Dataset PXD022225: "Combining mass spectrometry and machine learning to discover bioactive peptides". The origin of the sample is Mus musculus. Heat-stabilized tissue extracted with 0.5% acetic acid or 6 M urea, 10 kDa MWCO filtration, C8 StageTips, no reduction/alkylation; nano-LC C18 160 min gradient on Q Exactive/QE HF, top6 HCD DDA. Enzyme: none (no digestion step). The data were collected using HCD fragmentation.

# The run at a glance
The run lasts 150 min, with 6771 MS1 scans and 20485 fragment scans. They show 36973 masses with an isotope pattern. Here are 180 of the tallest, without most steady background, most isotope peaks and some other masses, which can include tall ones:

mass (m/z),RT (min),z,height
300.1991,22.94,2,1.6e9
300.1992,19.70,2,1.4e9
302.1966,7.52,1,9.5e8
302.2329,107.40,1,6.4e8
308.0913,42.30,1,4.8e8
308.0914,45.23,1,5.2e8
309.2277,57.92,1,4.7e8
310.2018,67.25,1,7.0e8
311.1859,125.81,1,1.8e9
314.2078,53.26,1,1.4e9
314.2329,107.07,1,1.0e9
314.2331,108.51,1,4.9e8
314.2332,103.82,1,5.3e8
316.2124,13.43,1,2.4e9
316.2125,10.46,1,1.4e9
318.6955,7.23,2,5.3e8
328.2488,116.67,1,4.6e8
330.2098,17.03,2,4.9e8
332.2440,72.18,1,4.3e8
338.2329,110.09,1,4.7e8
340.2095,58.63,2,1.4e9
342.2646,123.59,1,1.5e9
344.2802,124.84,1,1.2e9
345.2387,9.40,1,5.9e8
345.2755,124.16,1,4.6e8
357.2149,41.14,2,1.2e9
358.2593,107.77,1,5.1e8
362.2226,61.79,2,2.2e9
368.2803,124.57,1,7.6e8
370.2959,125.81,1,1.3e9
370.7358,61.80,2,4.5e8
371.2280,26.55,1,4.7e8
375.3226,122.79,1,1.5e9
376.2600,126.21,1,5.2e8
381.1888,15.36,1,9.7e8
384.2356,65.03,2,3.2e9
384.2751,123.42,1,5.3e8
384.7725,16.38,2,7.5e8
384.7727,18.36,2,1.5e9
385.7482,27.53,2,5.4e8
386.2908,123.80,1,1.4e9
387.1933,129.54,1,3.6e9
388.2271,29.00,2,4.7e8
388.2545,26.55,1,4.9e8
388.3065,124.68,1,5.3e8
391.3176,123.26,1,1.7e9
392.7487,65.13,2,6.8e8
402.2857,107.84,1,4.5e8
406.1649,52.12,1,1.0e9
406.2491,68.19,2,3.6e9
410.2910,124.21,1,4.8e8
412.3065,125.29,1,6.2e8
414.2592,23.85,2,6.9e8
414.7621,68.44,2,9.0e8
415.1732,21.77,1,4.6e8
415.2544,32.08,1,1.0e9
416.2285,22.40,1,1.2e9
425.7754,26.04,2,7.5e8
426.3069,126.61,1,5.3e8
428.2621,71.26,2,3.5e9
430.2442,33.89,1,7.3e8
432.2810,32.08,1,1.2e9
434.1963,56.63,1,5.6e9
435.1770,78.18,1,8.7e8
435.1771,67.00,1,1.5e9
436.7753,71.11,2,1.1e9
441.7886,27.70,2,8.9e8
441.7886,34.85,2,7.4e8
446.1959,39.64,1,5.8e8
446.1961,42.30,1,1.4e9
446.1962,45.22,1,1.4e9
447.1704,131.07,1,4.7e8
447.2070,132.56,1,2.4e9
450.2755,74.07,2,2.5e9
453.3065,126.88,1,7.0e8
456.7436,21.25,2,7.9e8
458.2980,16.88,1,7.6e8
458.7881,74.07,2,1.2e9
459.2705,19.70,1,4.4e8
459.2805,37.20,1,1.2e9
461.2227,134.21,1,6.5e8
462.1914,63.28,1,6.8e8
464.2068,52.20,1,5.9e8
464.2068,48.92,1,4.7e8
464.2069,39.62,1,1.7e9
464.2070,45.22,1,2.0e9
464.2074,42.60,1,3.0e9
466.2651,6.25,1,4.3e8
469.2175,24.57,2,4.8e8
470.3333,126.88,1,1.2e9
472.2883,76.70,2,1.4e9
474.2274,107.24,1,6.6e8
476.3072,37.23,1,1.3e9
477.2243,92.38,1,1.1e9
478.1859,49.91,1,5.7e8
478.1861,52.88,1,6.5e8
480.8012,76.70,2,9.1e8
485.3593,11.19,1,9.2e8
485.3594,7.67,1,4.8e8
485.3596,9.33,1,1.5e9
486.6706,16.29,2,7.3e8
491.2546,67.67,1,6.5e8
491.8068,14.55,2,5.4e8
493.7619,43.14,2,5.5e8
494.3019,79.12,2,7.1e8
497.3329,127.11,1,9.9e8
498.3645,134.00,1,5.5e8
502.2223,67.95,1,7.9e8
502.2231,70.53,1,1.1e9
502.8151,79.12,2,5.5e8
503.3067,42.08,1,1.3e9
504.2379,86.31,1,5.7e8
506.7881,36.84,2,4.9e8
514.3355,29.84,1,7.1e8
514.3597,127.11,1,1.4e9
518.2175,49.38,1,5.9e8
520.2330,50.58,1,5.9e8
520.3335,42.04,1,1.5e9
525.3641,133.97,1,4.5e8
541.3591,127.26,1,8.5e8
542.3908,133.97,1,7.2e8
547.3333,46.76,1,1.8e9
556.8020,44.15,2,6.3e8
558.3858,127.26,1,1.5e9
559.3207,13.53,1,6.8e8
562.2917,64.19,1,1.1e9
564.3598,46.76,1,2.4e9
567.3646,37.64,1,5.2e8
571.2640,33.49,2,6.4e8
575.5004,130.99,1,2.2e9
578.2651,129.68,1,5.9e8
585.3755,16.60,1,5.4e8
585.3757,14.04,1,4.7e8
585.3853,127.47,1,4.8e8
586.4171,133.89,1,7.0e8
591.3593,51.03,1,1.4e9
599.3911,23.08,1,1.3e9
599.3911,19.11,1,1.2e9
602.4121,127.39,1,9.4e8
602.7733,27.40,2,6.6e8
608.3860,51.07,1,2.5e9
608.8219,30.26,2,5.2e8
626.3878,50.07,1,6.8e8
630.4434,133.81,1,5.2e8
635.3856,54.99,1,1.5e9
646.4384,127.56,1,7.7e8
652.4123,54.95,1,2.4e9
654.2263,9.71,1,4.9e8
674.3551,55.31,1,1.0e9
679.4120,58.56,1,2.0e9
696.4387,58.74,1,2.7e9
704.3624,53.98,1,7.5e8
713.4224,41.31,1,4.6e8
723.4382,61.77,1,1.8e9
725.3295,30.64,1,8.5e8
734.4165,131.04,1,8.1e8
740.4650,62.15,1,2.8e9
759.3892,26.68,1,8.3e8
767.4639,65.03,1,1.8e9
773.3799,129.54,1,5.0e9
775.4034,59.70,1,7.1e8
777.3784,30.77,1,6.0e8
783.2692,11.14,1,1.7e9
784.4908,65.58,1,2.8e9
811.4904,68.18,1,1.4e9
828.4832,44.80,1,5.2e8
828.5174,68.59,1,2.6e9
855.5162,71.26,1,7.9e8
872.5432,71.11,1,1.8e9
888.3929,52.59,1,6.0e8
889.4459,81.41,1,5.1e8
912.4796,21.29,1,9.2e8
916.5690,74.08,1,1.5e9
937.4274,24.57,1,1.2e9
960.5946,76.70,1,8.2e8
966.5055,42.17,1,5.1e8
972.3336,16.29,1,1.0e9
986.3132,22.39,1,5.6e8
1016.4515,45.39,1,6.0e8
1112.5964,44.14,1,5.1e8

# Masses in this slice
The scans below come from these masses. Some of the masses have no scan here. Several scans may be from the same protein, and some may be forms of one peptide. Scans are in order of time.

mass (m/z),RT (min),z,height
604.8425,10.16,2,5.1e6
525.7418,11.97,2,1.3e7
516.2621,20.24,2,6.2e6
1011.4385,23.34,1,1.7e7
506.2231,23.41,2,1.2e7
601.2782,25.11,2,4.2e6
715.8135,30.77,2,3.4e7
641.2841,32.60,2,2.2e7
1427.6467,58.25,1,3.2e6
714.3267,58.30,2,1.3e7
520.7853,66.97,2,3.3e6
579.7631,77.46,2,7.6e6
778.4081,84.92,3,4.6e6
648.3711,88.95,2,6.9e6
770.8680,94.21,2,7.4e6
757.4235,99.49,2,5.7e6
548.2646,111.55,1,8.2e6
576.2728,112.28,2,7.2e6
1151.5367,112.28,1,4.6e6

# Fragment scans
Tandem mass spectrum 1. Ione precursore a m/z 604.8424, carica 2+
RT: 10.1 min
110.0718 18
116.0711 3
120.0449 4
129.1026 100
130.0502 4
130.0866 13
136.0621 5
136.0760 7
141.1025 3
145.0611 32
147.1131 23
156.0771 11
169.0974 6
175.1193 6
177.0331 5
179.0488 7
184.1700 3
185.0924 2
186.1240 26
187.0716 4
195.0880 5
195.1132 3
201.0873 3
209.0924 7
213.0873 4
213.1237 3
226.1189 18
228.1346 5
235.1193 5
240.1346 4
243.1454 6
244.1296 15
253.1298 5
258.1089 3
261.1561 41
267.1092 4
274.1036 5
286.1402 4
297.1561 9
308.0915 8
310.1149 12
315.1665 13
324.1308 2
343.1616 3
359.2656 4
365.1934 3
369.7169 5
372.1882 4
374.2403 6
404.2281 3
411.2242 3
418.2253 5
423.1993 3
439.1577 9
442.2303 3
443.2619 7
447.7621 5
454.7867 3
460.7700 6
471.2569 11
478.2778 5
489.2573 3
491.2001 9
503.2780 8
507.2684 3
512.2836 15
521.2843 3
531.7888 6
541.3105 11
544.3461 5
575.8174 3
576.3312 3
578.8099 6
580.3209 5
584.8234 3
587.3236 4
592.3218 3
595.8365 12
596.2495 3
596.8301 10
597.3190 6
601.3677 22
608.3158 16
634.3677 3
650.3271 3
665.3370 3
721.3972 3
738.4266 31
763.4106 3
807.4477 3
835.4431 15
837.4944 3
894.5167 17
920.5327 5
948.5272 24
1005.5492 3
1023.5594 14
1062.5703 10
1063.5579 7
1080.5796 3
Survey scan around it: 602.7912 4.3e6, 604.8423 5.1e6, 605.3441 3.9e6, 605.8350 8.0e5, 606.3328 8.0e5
Best candidate: GKEGVHGGLINK - 0.99
From: Profilin-1 (Pfn1, P62962)
Fragment matches: 110.0718 [imm(H)] | 129.1026 [y1-H2O] | 130.0866 [y1-NH3] | 147.1131 [y1] | 169.0974 [b2-NH3] | 186.1240 [b2] | 187.0716 [internal EG] | 195.0880 [internal HG] | 228.1346 [internal IN] | 243.1454 [y2-H2O] | 244.1296 [y2-NH3] | 261.1561 [y2] | 286.1402 [internal EGV] | 297.1561 [b3-H2O] | 315.1665 [b3] | 365.1934 [internal HGGL] | 369.7169 [y7 2+] | 372.1882 [b4] | 374.2403 [y3] | 418.2253 [b9 2+] | 423.1993 [internal EGVH] | 443.2619 [a5] | 447.7621 [y9 2+] | 471.2569 [b5] | 503.2780 [y10-H2O 2+] | 512.2836 [y10 2+] | 531.7888 [b11 2+] | 544.3461 [y5] | 576.3312 [y11 2+] | 580.3209 [a6] | 595.8365 [precursor-H2O 2+] | 601.3677 [y6] | 608.3158 [b6] | 665.3370 [b7] | 721.3972 [y7-NH3] | 738.4266 [y7] | 807.4477 [a9] | 835.4431 [b9] | 837.4944 [y8] | 894.5167 [y9] | 920.5327 [a10] | 948.5272 [b10] | 1005.5492 [y10-H2O] | 1023.5594 [y10] | 1062.5703 [b11]

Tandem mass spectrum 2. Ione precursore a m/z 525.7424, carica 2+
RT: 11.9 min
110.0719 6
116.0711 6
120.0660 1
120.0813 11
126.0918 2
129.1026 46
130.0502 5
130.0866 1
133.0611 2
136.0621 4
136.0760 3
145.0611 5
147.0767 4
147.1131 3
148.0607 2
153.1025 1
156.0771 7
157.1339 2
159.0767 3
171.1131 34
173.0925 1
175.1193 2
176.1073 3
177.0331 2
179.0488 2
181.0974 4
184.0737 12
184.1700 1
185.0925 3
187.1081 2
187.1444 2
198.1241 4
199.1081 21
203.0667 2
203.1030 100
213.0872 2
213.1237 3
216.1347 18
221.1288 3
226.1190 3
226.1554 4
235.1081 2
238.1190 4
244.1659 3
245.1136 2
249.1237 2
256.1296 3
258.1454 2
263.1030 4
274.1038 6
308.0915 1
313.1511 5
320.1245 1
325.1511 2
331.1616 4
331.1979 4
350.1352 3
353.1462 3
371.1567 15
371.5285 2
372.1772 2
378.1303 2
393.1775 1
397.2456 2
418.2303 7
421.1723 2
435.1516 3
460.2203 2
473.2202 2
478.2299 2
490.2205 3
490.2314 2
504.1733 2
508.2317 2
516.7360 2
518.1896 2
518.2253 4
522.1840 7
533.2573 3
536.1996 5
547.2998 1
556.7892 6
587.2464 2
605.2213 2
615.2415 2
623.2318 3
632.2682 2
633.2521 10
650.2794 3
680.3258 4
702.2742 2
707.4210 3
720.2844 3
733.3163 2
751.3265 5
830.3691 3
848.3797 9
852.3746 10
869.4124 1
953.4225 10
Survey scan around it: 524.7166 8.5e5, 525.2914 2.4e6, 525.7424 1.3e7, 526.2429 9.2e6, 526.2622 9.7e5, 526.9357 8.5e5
Best candidate: PTGDFDSKPS - 0.99
From: Eukaryotic translation initiation factor 3 subunit G (Eif3g, Q9Z1D1)
Fragment matches: 120.0813 [imm(F)] | 159.0767 [internal TG] | 171.1131 [a2] | 181.0974 [b2-H2O] | 185.0925 [y2-H2O] | 198.1241 [internal SK-H2O] | 199.1081 [b2] | 203.0667 [internal DS] | 203.1030 [y2] | 216.1347 [internal SK] | 226.1554 [internal KP] | 235.1081 [internal DF-CO] | 238.1190 [b3-H2O] | 256.1296 [b3] | 263.1030 [internal DF] | 274.1038 [internal TGD] | 313.1511 [internal DSK-H2O] | 320.1245 [internal GDF] | 331.1616 [internal DSK] | 331.1979 [y3] | 350.1352 [internal FDS] | 353.1462 [b4-H2O] | 371.1567 [b4] | 378.1303 [internal DFD] | 418.2303 [y4] | 421.1723 [internal TGDF] | 435.1516 [internal GDFD] | 473.2202 [b9 2+] | 478.2299 [internal FDSK] | 490.2314 [a5] | 516.7360 [precursor-H2O 2+] | 518.2253 [b5] | 533.2573 [y5] | 615.2415 [b6-H2O] | 633.2521 [b6] | 680.3258 [y6] | 702.2742 [b7-H2O] | 720.2844 [b7] | 830.3691 [b8-H2O] | 848.3797 [b8] | 852.3746 [y8] | 953.4225 [y9]

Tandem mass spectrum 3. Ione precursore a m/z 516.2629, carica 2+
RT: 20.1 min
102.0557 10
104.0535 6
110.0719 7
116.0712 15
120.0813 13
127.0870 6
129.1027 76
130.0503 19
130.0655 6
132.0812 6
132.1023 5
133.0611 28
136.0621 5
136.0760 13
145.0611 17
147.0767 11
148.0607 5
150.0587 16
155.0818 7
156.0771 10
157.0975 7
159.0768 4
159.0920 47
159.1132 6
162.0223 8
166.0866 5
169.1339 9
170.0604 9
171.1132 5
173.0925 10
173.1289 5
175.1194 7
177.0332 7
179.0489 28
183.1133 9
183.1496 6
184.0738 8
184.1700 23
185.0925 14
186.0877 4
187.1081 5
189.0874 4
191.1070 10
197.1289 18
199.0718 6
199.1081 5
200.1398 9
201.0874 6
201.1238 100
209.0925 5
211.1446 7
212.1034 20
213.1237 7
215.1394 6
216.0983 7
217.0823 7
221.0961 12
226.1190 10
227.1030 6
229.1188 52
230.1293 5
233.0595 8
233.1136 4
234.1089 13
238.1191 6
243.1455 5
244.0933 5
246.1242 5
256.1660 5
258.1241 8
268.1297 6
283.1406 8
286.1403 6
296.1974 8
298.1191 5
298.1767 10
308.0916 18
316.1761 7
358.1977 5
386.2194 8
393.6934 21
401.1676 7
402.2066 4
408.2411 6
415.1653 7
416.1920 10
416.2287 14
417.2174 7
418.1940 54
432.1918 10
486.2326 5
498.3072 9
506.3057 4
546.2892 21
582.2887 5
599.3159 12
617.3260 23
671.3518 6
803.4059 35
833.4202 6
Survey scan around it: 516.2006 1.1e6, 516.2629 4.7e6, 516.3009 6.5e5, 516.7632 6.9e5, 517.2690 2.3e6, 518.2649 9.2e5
Best candidate: VEWAKPSTN - 0.99
From: Eukaryotic translation initiation factor 3 subunit G (Eif3g, Q9Z1D1)
Fragment matches: 102.0557 [imm(E)] | 133.0611 [y1] | 159.0920 [imm(W)] | 201.1238 [a2] | 216.0983 [y2-H2O] | 217.0823 [y2-NH3] | 229.1188 [b2] | 234.1089 [y2] | 268.1297 [internal PST-H2O] | 286.1403 [internal PST] | 386.2194 [internal WAK] | 393.6934 [y7-NH3 2+] | 401.1676 [y4-NH3] | 402.2066 [y7 2+] | 418.1940 [y4] | 486.2326 [b4] | 546.2892 [y5] | 599.3159 [y6-H2O] | 617.3260 [y6] | 803.4059 [y7]

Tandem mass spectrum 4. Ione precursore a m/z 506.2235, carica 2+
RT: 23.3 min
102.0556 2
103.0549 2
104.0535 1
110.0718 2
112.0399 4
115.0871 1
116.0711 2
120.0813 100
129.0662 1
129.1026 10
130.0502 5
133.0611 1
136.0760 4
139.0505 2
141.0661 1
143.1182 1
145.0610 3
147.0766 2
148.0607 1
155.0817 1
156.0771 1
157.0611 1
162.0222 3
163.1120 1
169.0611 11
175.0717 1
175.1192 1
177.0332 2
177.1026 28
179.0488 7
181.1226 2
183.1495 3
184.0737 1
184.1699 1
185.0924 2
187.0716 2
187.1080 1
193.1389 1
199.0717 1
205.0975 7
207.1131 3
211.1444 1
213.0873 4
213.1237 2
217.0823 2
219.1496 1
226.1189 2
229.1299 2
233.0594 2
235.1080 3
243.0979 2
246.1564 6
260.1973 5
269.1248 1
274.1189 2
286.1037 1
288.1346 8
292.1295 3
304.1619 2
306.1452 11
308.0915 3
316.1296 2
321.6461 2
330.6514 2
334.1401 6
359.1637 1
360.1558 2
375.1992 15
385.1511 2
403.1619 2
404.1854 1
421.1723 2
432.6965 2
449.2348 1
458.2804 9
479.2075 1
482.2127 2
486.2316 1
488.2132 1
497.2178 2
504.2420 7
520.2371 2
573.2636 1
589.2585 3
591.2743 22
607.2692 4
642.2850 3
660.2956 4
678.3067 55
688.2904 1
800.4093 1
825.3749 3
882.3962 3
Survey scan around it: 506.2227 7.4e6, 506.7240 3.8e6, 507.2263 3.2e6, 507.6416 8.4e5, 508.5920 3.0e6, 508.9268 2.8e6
Best candidate: (ac)-SGFSSEERA - 0.99
From: Inorganic pyrophosphatase (Ppa1, Q9D819)
Fragment matches: 102.0556 [a1] | 120.0813 [imm(F)] | 130.0502 [b1] | 147.0766 [internal SS-CO] | 157.0611 [internal SS-H2O] | 169.0611 [b2-H2O] | 175.0717 [internal SS] | 177.1026 [internal GF-CO] | 187.0716 [b2] | 199.0717 [internal SE-H2O] | 205.0975 [internal GF] | 207.1131 [internal FS-CO] | 217.0823 [internal SE] | 229.1299 [y2-NH3] | 235.1080 [internal FS] | 246.1564 [y2] | 274.1189 [internal GFS-H2O] | 292.1295 [internal GFS] | 306.1452 [a3] | 316.1296 [b3-H2O] | 330.6514 [y6-H2O 2+] | 334.1401 [b3] | 375.1992 [y3] | 403.1619 [b4-H2O] | 404.1854 [y7-H2O 2+] | 421.1723 [b4] | 432.6965 [y8-H2O 2+] | 486.2316 [y4-H2O] | 497.2178 [precursor-H2O 2+] | 504.2420 [y4] | 573.2636 [y5-H2O] | 591.2743 [y5] | 660.2956 [y6-H2O] | 678.3067 [y6] | 825.3749 [y7] | 882.3962 [y8]

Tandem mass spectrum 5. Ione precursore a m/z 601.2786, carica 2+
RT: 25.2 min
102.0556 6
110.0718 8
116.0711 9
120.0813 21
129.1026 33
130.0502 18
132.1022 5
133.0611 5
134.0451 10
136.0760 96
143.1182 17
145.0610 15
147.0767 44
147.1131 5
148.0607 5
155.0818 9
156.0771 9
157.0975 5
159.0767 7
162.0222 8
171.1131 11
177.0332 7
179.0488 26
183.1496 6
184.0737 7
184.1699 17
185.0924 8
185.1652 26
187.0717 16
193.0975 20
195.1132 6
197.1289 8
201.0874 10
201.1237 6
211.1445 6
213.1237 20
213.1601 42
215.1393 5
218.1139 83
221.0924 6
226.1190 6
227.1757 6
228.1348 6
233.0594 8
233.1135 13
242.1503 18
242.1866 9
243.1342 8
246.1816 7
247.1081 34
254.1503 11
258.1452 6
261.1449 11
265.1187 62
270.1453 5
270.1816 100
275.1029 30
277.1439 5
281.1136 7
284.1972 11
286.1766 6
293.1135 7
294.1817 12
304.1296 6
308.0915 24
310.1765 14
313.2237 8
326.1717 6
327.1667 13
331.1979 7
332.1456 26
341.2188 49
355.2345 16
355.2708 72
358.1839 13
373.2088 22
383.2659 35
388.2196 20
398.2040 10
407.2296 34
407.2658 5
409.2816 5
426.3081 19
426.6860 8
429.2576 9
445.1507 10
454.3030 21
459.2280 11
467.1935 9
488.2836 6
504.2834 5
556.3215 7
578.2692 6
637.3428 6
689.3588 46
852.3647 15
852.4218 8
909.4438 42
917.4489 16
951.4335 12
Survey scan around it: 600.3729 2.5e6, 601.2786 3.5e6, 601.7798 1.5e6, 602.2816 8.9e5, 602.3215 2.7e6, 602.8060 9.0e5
Best candidate: EYGYSNRVVD - 0.99
From: Glyceraldehyde-3-phosphate dehydrogenase (Gapdh, P16858) (or a close relative)
Fragment matches: 102.0556 [a1] | 134.0451 [y1] | 136.0760 [imm(Y)] | 233.1135 [y2] | 265.1187 [a2] | 275.1029 [b2-H2O] | 293.1135 [b2] | 358.1839 [internal SNR] | 426.6860 [b7-H2O 2+] | 488.2836 [y4] | 689.3588 [y6] | 852.3647 [b7-H2O] | 852.4218 [y7] | 909.4438 [y8] | 951.4335 [b8-H2O]

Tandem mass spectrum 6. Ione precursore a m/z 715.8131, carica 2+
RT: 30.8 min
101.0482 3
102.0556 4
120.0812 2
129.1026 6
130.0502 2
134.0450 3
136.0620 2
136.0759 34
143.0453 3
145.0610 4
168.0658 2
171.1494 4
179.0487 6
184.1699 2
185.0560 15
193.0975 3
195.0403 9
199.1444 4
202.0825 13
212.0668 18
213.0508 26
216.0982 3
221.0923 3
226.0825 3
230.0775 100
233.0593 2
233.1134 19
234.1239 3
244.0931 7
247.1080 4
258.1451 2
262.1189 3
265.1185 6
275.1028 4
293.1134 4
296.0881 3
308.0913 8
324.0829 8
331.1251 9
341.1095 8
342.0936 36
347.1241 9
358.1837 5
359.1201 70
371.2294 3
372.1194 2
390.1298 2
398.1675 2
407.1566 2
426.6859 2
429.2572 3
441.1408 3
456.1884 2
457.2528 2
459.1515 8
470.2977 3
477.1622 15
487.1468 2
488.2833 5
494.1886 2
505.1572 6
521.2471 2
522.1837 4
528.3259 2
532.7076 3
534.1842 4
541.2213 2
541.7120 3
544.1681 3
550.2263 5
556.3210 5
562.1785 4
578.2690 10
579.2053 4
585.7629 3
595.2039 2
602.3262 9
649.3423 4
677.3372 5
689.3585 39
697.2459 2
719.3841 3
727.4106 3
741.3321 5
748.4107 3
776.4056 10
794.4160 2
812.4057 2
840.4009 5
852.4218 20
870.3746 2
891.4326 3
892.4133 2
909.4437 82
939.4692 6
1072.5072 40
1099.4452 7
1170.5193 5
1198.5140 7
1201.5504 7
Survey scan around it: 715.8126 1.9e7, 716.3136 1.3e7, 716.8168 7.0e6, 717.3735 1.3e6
Against scan 5, the neutral mass is about 229.07 Da heavier. Shared peaks include that scan's y1, y2, y4, y6, y7 and y8. Moved by the same mass: that scan's b2 to 522.1837 (b4 here).
Best candidate: DNEYGYSNRVVD - 0.99
From: Glyceraldehyde-3-phosphate dehydrogenase (Gapdh, P16858) (or a close relative)
Fragment matches: 102.0556 [imm(E)] | 134.0450 [y1] | 136.0759 [imm(Y)] | 171.1494 [internal VV-CO] | 193.0975 [internal YG-CO] | 199.1444 [internal VV] | 202.0825 [a2] | 212.0668 [b2-H2O] | 213.0508 [b2-NH3] | 216.0982 [internal NE-CO] | 221.0923 [internal YG] | 226.0825 [internal NE-H2O] | 230.0775 [b2] | 233.1134 [y2] | 244.0931 [internal NE] | 265.1185 [internal EY-CO] | 275.1028 [internal EY-H2O] | 293.1134 [internal EY] | 331.1251 [a3] | 341.1095 [b3-H2O] | 342.0936 [b3-NH3] | 358.1837 [internal SNR] | 359.1201 [b3] | 407.1566 [internal NEY] | 457.2528 [internal SNRV] | 488.2833 [y4] | 494.1886 [a4] | 505.1572 [b4-NH3] | 521.2471 [internal YSNR] | 522.1837 [b4] | 541.2213 [b9-H2O 2+] | 541.7120 [b9-NH3 2+] | 550.2263 [b9 2+] | 562.1785 [b5-NH3] | 579.2053 [b5] | 602.3262 [y5] | 689.3585 [y6] | 852.4218 [y7] | 891.4326 [y8-H2O] | 892.4133 [y8-NH3] | 909.4437 [y8] | 1072.5072 [y9] | 1099.4452 [b9] | 1170.5193 [a10] | 1198.5140 [b10] | 1201.5504 [y10]

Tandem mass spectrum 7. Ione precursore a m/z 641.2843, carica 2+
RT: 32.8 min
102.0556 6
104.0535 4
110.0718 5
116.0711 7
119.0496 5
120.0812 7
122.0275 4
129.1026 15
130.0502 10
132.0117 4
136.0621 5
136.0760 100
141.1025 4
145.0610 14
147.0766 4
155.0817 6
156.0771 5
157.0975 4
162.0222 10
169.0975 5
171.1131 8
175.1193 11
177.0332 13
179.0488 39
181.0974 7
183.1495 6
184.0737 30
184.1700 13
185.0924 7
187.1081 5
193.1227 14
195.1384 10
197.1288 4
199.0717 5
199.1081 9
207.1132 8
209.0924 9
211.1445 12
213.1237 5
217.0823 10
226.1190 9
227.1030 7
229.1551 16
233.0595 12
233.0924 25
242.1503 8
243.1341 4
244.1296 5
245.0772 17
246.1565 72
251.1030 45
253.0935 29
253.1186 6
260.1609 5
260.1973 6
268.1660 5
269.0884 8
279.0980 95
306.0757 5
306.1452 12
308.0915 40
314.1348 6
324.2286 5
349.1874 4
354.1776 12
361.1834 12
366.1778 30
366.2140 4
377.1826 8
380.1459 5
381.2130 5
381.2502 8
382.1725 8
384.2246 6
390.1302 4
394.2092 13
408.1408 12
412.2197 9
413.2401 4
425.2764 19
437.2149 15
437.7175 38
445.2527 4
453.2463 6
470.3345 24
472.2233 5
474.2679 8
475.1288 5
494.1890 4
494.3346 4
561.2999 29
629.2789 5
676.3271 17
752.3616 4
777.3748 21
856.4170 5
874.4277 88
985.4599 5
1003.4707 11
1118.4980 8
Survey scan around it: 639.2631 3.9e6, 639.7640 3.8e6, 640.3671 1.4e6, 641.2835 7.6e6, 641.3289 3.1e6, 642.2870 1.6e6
Best candidate: YDEPTDSLDAR - 0.99
From: Fibrinogen beta chain (Fgb, Q8K0E8)
Fragment matches: 102.0556 [imm(E)] | 136.0760 [imm(Y)] | 171.1131 [internal PT-CO] | 175.1193 [y1] | 181.0974 [internal PT-H2O] | 199.0717 [internal TD-H2O] | 199.1081 [internal PT] | 209.0924 [internal EP-H2O] | 217.0823 [internal TD] | 227.1030 [internal EP] | 245.0772 [internal DE] | 246.1565 [y2] | 251.1030 [a2] | 279.0980 [b2] | 314.1348 [internal PTD] | 361.1834 [y3] | 380.1459 [a3] | 390.1302 [b3-H2O] | 408.1408 [b3] | 437.7175 [y8 2+] | 474.2679 [y4] | 561.2999 [y5] | 629.2789 [internal PTDSLD] | 676.3271 [y6] | 777.3748 [y7] | 856.4170 [y8-H2O] | 874.4277 [y8] | 985.4599 [y9-H2O] | 1003.4707 [y9] | 1118.4980 [y10]

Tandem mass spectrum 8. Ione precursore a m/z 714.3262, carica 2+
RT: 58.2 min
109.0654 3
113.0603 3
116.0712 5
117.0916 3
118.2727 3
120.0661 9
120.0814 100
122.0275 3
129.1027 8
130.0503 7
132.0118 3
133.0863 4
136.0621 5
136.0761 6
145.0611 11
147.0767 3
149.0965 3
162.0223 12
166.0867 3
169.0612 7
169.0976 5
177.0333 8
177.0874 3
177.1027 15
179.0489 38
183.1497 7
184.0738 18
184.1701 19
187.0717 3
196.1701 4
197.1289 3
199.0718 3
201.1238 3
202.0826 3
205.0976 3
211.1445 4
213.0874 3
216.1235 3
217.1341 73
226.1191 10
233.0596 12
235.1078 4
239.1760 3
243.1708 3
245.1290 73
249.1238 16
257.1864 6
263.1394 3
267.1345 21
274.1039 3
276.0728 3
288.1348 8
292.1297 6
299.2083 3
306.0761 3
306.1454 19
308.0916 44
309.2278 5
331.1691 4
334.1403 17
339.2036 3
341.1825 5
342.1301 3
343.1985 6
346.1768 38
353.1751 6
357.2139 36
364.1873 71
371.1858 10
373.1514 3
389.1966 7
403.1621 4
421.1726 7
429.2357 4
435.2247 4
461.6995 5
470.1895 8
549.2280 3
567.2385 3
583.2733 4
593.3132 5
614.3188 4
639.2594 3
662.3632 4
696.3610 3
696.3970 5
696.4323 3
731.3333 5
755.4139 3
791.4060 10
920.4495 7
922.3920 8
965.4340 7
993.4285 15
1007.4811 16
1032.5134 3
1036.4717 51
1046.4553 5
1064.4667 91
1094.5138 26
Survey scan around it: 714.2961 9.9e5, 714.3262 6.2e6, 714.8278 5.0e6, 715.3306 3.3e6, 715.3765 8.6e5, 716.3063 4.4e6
Against scan 4, the neutral mass is about 416.21 Da heavier. Recurring here: scan 4's b1, b2, b3 and b4. Moved by the same mass: that scan's y2 to 662.3632 (y6 here), y3 to 791.4060 (y7 here), y4 to 920.4495 (y8 here), y5 to 1007.4811 (y9 here), y6 to 1094.5138 (y10 here).
Best candidate: (ac)-SGFSSEERAAPFT - 0.99
From: Inorganic pyrophosphatase (Ppa1, Q9D819)
Fragment matches: 120.0661 [y1] | 120.0814 [imm(F)] | 130.0503 [b1] | 169.0612 [b2-H2O] | 169.0976 [internal AP] | 177.1027 [internal GF-CO] | 187.0717 [b2] | 205.0976 [internal GF] | 217.1341 [internal PF-CO] | 235.1078 [internal FS] | 245.1290 [internal PF] | 249.1238 [y2-H2O] | 267.1345 [y2] | 292.1297 [internal GFS] | 306.1454 [a3] | 334.1403 [b3] | 346.1768 [y3-H2O] | 364.1873 [y3] | 403.1621 [b4-H2O] | 421.1726 [b4] | 435.2247 [y4] | 461.6995 [b8 2+] | 662.3632 [y6] | 791.4060 [y7] | 920.4495 [y8] | 922.3920 [b8] | 965.4340 [a9] | 993.4285 [b9] | 1007.4811 [y9] | 1036.4717 [a10] | 1046.4553 [b10-H2O] | 1064.4667 [b10] | 1094.5138 [y10]

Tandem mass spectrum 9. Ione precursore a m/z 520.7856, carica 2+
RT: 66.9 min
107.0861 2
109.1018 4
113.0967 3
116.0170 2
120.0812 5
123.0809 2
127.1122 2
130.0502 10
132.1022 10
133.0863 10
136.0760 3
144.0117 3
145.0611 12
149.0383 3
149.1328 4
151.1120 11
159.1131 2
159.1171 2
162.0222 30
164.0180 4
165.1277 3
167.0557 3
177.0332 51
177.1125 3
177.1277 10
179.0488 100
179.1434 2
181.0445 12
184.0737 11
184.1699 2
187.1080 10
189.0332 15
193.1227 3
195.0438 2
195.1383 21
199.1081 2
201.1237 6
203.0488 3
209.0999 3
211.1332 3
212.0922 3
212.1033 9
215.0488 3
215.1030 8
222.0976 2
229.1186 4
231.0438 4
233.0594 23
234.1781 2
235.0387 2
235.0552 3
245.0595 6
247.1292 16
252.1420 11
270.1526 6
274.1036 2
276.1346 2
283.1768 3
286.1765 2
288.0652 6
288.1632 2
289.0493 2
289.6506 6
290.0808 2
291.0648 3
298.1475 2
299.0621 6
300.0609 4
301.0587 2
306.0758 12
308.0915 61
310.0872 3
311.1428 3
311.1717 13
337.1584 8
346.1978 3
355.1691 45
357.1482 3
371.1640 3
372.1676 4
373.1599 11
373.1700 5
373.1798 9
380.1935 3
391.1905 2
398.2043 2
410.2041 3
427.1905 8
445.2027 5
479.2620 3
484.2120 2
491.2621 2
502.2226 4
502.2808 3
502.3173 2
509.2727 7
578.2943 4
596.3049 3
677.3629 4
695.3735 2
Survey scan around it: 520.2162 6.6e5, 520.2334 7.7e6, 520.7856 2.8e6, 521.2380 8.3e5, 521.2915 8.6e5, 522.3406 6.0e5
Best candidate: PTPNVSVVDL - 0.90
From: Glyceraldehyde-3-phosphate dehydrogenase (Gapdh, P16858) (or a close relative)
Fragment matches: 132.1022 [y1] | 199.1081 [b2] | 229.1186 [y2-H2O] | 247.1292 [y2] | 346.1978 [y3] | 410.2041 [b4] | 491.2621 [b5-H2O] | 509.2727 [b5] | 578.2943 [b6-H2O] | 596.3049 [b6] | 677.3629 [b7-H2O] | 695.3735 [b7]

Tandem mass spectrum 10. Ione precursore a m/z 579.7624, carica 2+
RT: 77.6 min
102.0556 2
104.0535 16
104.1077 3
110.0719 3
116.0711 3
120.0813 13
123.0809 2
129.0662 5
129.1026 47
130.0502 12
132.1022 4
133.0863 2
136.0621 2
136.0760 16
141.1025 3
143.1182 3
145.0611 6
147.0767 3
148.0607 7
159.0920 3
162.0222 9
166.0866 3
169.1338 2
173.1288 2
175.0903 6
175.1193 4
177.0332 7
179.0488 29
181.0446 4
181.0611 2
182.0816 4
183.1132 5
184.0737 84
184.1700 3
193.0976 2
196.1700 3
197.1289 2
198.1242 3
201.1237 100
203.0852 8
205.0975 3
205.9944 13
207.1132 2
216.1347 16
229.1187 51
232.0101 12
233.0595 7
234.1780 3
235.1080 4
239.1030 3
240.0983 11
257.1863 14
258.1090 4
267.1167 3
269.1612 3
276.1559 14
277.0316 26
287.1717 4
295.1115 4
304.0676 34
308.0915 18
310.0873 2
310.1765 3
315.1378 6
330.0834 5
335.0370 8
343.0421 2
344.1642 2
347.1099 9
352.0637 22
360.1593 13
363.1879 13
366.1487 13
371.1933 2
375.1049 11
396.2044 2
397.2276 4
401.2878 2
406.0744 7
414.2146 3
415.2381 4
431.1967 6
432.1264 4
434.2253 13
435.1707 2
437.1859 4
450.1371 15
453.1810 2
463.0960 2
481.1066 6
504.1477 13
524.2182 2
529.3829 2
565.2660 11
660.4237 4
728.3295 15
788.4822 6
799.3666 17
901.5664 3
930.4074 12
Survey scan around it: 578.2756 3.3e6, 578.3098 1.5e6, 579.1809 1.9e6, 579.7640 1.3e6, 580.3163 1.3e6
Best candidate: DLMAYMASKE - 0.99
From: Glyceraldehyde-3-phosphate dehydrogenase (Gapdh, P16858)
Fragment matches: 102.0556 [imm(E)] | 104.0535 [imm(M)] | 130.0502 [y1-H2O] | 136.0760 [imm(Y)] | 148.0607 [y1] | 201.1237 [a2] | 229.1187 [b2] | 269.1612 [internal ASK-H2O] | 276.1559 [y2] | 287.1717 [internal ASK] | 360.1593 [b3] | 363.1879 [y3] | 366.1487 [internal MAY] | 431.1967 [b4] | 434.2253 [y4] | 437.1859 [internal AYMA] | 453.1810 [internal YMAS] | 565.2660 [y5] | 728.3295 [y6] | 799.3666 [y7] | 930.4074 [y8]

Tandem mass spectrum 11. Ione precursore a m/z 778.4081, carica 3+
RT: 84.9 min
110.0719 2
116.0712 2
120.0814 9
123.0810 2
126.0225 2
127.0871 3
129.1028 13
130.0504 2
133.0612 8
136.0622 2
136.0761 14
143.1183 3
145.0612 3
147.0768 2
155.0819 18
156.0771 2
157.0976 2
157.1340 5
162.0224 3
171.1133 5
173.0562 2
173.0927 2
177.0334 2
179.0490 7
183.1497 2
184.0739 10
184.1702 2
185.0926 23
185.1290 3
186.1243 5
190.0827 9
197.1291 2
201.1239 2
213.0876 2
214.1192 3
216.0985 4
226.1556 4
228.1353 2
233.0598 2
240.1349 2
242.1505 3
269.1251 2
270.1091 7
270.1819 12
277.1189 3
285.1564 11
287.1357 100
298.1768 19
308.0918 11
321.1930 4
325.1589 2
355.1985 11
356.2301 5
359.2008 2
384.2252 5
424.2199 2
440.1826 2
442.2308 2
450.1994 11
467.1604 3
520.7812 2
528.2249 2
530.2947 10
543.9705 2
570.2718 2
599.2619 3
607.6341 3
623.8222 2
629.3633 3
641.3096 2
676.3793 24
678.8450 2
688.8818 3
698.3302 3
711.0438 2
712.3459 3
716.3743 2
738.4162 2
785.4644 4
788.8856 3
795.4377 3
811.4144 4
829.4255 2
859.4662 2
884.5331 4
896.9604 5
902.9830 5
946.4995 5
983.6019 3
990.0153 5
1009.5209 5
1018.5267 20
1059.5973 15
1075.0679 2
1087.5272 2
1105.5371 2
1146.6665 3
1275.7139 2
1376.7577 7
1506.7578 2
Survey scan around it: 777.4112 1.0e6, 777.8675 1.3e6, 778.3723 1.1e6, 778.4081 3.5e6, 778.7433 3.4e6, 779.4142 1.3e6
Best candidate: (ac)-AALGSSSQNVTEYVVRVPKNTA - 0.99
From: General transcription factor IIF subunit 1 (Gtf2f1, Q3THK3)
Fragment matches: 136.0761 [imm(Y)] | 143.1183 [internal LG-CO] | 145.0612 [internal GS] | 157.0976 [a2] | 157.1340 [internal AL-CO] | 171.1133 [internal LG] | 173.0927 [y2-H2O] | 185.0926 [b2] | 185.1290 [internal AL] | 186.1243 [internal NV-CO] | 197.1291 [internal VP] | 201.1239 [internal VT] | 214.1192 [internal NV] | 216.0985 [internal SQ] | 226.1556 [internal PK] | 242.1505 [internal ALG] | 270.1819 [a3] | 287.1357 [y3-H2O] | 298.1768 [b3] | 355.1985 [b4] | 424.2199 [b5-H2O] | 442.2308 [b5] | 530.2947 [y5] | 629.3633 [y6] | 688.8818 [y12 2+] | 738.4162 [y13 2+] | 785.4644 [y7] | 795.4377 [y14 2+] | 859.4662 [y15 2+] | 884.5331 [y8] | 902.9830 [y16 2+] | 946.4995 [y17 2+] | 983.6019 [y9] | 990.0153 [y18 2+] | 1009.5209 [y19-H2O 2+] | 1018.5267 [y19 2+] | 1075.0679 [y20 2+] | 1146.6665 [y10] | 1275.7139 [y11] | 1376.7577 [y12]

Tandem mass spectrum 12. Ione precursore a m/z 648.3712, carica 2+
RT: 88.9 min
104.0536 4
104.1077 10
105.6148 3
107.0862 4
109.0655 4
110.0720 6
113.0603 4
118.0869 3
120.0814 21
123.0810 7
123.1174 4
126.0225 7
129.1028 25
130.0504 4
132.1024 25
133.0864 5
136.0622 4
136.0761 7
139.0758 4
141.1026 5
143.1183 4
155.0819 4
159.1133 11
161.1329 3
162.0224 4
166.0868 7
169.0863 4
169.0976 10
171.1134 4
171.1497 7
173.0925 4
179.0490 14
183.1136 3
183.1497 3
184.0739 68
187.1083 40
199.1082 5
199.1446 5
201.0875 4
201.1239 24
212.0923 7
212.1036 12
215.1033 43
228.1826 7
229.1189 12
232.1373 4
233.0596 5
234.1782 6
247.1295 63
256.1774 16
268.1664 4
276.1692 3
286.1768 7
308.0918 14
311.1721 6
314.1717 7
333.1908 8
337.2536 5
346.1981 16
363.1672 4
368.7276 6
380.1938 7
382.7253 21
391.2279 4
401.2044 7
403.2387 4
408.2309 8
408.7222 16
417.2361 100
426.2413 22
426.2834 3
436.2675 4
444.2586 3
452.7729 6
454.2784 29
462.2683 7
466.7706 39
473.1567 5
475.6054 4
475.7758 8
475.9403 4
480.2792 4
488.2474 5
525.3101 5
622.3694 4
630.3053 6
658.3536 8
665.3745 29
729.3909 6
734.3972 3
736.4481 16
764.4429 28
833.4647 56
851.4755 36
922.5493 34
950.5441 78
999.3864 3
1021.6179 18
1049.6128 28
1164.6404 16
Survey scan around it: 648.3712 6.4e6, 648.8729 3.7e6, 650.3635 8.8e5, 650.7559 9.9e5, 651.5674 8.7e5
Compared with scan 9, this peptide measures about 255.17 Da heavier. The peaks in common include that scan's y1, y2 and y3. Moved by the same mass: that scan's b2 to 454.2784 (b4 here), b4 to 665.3745 (b6 here), b5 to 764.4429 (b7 here), b6 to 851.4755 (b8 here), b7 to 950.5441 (b9 here).
Best candidate: RVPTPNVSVVDL - 0.99
From: Glyceraldehyde-3-phosphate dehydrogenase (Gapdh, P16858) (or a close relative)
Fragment matches: 132.1024 [y1] | 159.1133 [internal VS-CO] | 169.0976 [internal VS-H2O] | 171.1134 [internal PT-CO] | 171.1497 [internal VV-CO] | 187.1083 [internal VS] | 199.1082 [internal PT] | 199.1446 [internal VV] | 212.1036 [internal PN] | 215.1033 [internal VD] | 228.1826 [a2] | 229.1189 [y2-H2O] | 247.1295 [y2] | 256.1774 [b2] | 268.1664 [internal VSV-H2O] | 286.1768 [internal VSV] | 311.1721 [internal PNV] | 314.1717 [internal VVD] | 333.1908 [b6 2+] | 346.1981 [y3] | 382.7253 [b7 2+] | 401.2044 [internal SVVD] | 417.2361 [b8-H2O 2+] | 426.2413 [b8 2+] | 426.2834 [a4] | 436.2675 [b4-H2O] | 454.2784 [b4] | 466.7706 [b9-H2O 2+] | 475.7758 [b9 2+] | 525.3101 [b10 2+] | 665.3745 [b6] | 736.4481 [a7] | 764.4429 [b7] | 833.4647 [b8-H2O] | 851.4755 [b8] | 922.5493 [a9] | 950.5441 [b9] | 1021.6179 [a10] | 1049.6128 [b10] | 1164.6404 [b11]

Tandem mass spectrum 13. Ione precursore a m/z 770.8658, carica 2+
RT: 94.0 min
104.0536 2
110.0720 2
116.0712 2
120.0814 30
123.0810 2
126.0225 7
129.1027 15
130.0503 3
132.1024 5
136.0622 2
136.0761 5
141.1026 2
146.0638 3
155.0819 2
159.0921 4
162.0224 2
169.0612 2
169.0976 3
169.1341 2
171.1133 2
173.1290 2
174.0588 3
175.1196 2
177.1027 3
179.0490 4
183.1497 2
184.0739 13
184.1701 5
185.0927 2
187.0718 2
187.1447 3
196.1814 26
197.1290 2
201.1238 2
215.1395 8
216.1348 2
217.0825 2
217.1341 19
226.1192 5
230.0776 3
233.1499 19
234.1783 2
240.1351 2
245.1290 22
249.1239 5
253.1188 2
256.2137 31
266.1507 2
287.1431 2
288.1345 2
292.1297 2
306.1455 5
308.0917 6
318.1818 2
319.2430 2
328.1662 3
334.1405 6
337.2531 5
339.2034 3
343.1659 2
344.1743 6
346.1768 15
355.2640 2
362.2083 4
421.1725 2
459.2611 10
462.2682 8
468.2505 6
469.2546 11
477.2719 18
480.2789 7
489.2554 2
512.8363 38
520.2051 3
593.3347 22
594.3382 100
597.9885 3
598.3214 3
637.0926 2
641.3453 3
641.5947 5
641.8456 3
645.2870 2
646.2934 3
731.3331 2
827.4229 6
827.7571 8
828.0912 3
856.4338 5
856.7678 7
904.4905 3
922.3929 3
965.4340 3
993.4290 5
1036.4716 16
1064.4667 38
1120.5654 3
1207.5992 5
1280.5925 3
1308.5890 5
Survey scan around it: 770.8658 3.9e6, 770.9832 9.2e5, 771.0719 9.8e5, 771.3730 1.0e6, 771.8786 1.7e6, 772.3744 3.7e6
Compared with scan 8, the neutral mass is about 113.08 Da heavier. The peaks in common include scan 8's b1, b2, b3, b4, b8, b9 and b10. Shifted by that mass: scan 8's y1 to 233.1499 (y2 here), y3 to 477.2719 (y4 here), y7 to 904.4905 (y8 here), y9 to 1120.5654 (y10 here), y10 to 1207.5992 (y11 here).
Best candidate: (ac)-SGFSSEERAAPFTL - 0.99
From: Inorganic pyrophosphatase (Ppa1, Q9D819)
Fragment matches: 120.0814 [imm(F)] | 130.0503 [b1] | 132.1024 [y1] | 169.0612 [b2-H2O] | 187.0718 [b2] | 215.1395 [y2-H2O] | 233.1499 [y2] | 240.1351 [internal AAP] | 292.1297 [internal GFS] | 306.1455 [a3] | 328.1662 [internal PFT-H2O] | 334.1405 [b3] | 346.1768 [internal PFT] | 362.2083 [y3-H2O] | 421.1725 [b4] | 459.2611 [y4-H2O] | 477.2719 [y4] | 904.4905 [y8] | 922.3929 [b8] | 965.4340 [a9] | 993.4290 [b9] | 1036.4716 [a10] | 1064.4667 [b10] | 1120.5654 [y10] | 1207.5992 [y11] | 1280.5925 [a12] | 1308.5890 [b12]

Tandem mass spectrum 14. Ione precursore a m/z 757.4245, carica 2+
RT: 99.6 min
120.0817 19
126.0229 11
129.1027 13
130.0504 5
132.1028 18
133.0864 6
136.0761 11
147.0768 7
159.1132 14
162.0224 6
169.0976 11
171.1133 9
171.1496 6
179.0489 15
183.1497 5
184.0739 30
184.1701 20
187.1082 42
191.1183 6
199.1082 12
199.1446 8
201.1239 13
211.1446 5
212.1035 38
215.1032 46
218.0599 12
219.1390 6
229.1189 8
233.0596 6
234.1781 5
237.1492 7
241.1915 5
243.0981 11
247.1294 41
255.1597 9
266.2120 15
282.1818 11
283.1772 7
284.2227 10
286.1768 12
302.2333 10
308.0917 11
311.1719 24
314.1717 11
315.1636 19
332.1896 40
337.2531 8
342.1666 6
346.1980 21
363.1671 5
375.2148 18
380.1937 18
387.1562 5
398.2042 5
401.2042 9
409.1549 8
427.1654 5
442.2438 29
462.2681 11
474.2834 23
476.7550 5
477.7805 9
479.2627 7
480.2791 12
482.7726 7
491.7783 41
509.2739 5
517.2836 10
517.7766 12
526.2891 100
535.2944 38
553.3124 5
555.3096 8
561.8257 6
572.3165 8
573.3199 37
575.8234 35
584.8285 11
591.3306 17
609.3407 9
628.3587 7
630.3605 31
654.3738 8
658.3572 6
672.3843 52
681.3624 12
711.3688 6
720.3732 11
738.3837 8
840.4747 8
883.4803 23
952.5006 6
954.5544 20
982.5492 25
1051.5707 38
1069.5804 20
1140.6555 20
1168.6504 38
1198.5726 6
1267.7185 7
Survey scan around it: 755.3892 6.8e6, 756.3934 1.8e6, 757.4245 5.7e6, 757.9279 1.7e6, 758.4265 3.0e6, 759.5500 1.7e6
Compared with scan 12, the neutral mass is about 218.11 Da heavier. Recurring here: that scan's y1, y2 and y3. Moved by the same mass, divided by the ion's charge: scan 12's b2 to 474.2834 (b4 here), b4 to 672.3843 (b6 here), b6 to 883.4803 (b8 here), b6 2+ to 442.2438 (b8 2+ here), b7 to 982.5492 (b9 here).
Best candidate: AFRVPTPNVSVVDL - 0.99
From: Glyceraldehyde-3-phosphate dehydrogenase (Gapdh, P16858) (or a close relative)
Fragment matches: 120.0817 [imm(F)] | 132.1028 [y1] | 159.1132 [internal VS-CO] | 169.0976 [internal VS-H2O] | 171.1133 [internal PT-CO] | 171.1496 [internal VV-CO] | 187.1082 [internal VS] | 191.1183 [a2] | 199.1082 [internal PT] | 199.1446 [internal VV] | 212.1035 [internal PN] | 215.1032 [internal VD] | 229.1189 [y2-H2O] | 247.1294 [y2] | 286.1768 [internal VSV] | 311.1719 [internal PNV] | 314.1717 [internal VVD] | 346.1980 [y3] | 375.2148 [b3] | 398.2042 [internal PNVS] | 401.2042 [internal SVVD] | 442.2438 [b8 2+] | 474.2834 [b4] | 482.7726 [b9-H2O 2+] | 491.7783 [b9 2+] | 509.2739 [internal PTPNV] | 526.2891 [b10-H2O 2+] | 535.2944 [b10 2+] | 575.8234 [b11-H2O 2+] | 584.8285 [b11 2+] | 654.3738 [b6-H2O] | 672.3843 [b6] | 883.4803 [b8] | 954.5544 [a9] | 982.5492 [b9] | 1051.5707 [b10-H2O] | 1069.5804 [b10] | 1140.6555 [a11] | 1168.6504 [b11] | 1267.7185 [b12]

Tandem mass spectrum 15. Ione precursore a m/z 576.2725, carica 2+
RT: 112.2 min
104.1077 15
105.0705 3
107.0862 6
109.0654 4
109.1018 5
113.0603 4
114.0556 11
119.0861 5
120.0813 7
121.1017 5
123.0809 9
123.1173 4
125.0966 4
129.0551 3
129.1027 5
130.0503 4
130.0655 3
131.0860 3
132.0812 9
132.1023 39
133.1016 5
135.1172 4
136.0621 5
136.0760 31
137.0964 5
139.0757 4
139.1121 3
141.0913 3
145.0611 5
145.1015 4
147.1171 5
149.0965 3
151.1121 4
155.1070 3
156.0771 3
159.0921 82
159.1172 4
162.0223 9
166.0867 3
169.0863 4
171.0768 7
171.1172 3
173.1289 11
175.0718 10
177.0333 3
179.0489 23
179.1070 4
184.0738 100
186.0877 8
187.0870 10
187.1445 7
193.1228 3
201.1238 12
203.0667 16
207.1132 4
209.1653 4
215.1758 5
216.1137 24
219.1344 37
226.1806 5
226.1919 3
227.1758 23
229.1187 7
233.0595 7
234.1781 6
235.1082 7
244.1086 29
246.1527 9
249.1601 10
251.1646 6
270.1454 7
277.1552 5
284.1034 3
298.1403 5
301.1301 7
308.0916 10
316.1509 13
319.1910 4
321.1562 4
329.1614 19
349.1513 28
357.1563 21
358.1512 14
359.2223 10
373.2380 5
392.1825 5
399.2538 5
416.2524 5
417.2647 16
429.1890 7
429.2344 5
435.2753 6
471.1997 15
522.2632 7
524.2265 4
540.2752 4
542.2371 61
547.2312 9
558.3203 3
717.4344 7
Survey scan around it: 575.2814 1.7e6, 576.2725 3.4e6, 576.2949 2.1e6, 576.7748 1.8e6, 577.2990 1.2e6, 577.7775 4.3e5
Best candidate: (ac)-AGWNAYIDSL - 0.99
From: Profilin-1 (Pfn1, P62962)
Fragment matches: 114.0556 [b1] | 132.1023 [y1] | 136.0760 [imm(Y)] | 159.0921 [imm(W)] | 171.0768 [b2] | 201.1238 [y2-H2O] | 219.1344 [y2] | 316.1509 [y3-H2O] | 329.1614 [a3] | 349.1513 [internal NAY] | 357.1563 [b3] | 358.1512 [internal GWN] | 392.1825 [internal YID] | 429.1890 [internal GWNA] | 429.2344 [y4-H2O] | 471.1997 [b4] | 524.2265 [b5-H2O] | 542.2371 [b5]

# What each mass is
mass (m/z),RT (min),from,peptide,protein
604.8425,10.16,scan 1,GKEGVHGGLINK,Pfn1
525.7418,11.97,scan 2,PTGDFDSKPS,Eif3g
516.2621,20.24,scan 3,VEWAKPSTN,Eif3g
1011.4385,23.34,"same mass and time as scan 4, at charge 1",(ac)-SGFSSEERA,Ppa1
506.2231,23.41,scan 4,(ac)-SGFSSEERA,Ppa1
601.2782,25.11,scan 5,EYGYSNRVVD,Gapdh (or a close relative)
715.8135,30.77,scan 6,DNEYGYSNRVVD,Gapdh (or a close relative)
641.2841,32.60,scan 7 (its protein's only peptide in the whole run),YDEPTDSLDAR,Fgb (rests on one peptide)
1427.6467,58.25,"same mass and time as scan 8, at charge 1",(ac)-SGFSSEERAAPFT,Ppa1
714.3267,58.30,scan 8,(ac)-SGFSSEERAAPFT,Ppa1
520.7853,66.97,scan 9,PTPNVSVVDL,Gapdh (or a close relative)
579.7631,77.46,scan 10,DLMAYMASKE,Gapdh
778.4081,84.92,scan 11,(ac)-AALGSSSQNVTEYVVRVPKNTA,Gtf2f1
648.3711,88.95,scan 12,RVPTPNVSVVDL,Gapdh (or a close relative)
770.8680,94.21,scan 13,(ac)-SGFSSEERAAPFTL,Ppa1
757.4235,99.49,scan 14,AFRVPTPNVSVVDL,Gapdh (or a close relative)
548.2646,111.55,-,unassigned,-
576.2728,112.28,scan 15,(ac)-AGWNAYIDSL,Pfn1
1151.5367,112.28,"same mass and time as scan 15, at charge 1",(ac)-AGWNAYIDSL,Pfn1

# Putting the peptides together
- Scans 1 and 15: 2 peptides of Profilin-1 (Pfn1, P62962). These scans cover residues 2-11 and 115-126 of its 140 residues.
- Scans 2 and 3: 2 peptides of Eukaryotic translation initiation factor 3 subunit G (Eif3g, Q9Z1D1). These scans cover residues 2-11 and 312-320 of its 320 residues.
- Scans 4, 8 and 13: 3 peptides of Inorganic pyrophosphatase (Ppa1, Q9D819). These scans cover residues 2-15 of its 289 residues.
- Scans 5, 6, 9, 10, 12 and 14: 6 peptides of Glyceraldehyde-3-phosphate dehydrogenase (Gapdh, P16858). These scans cover residues 230-243 and 313-333 of its 333 residues. 5 of the peptides could also come from a close relative.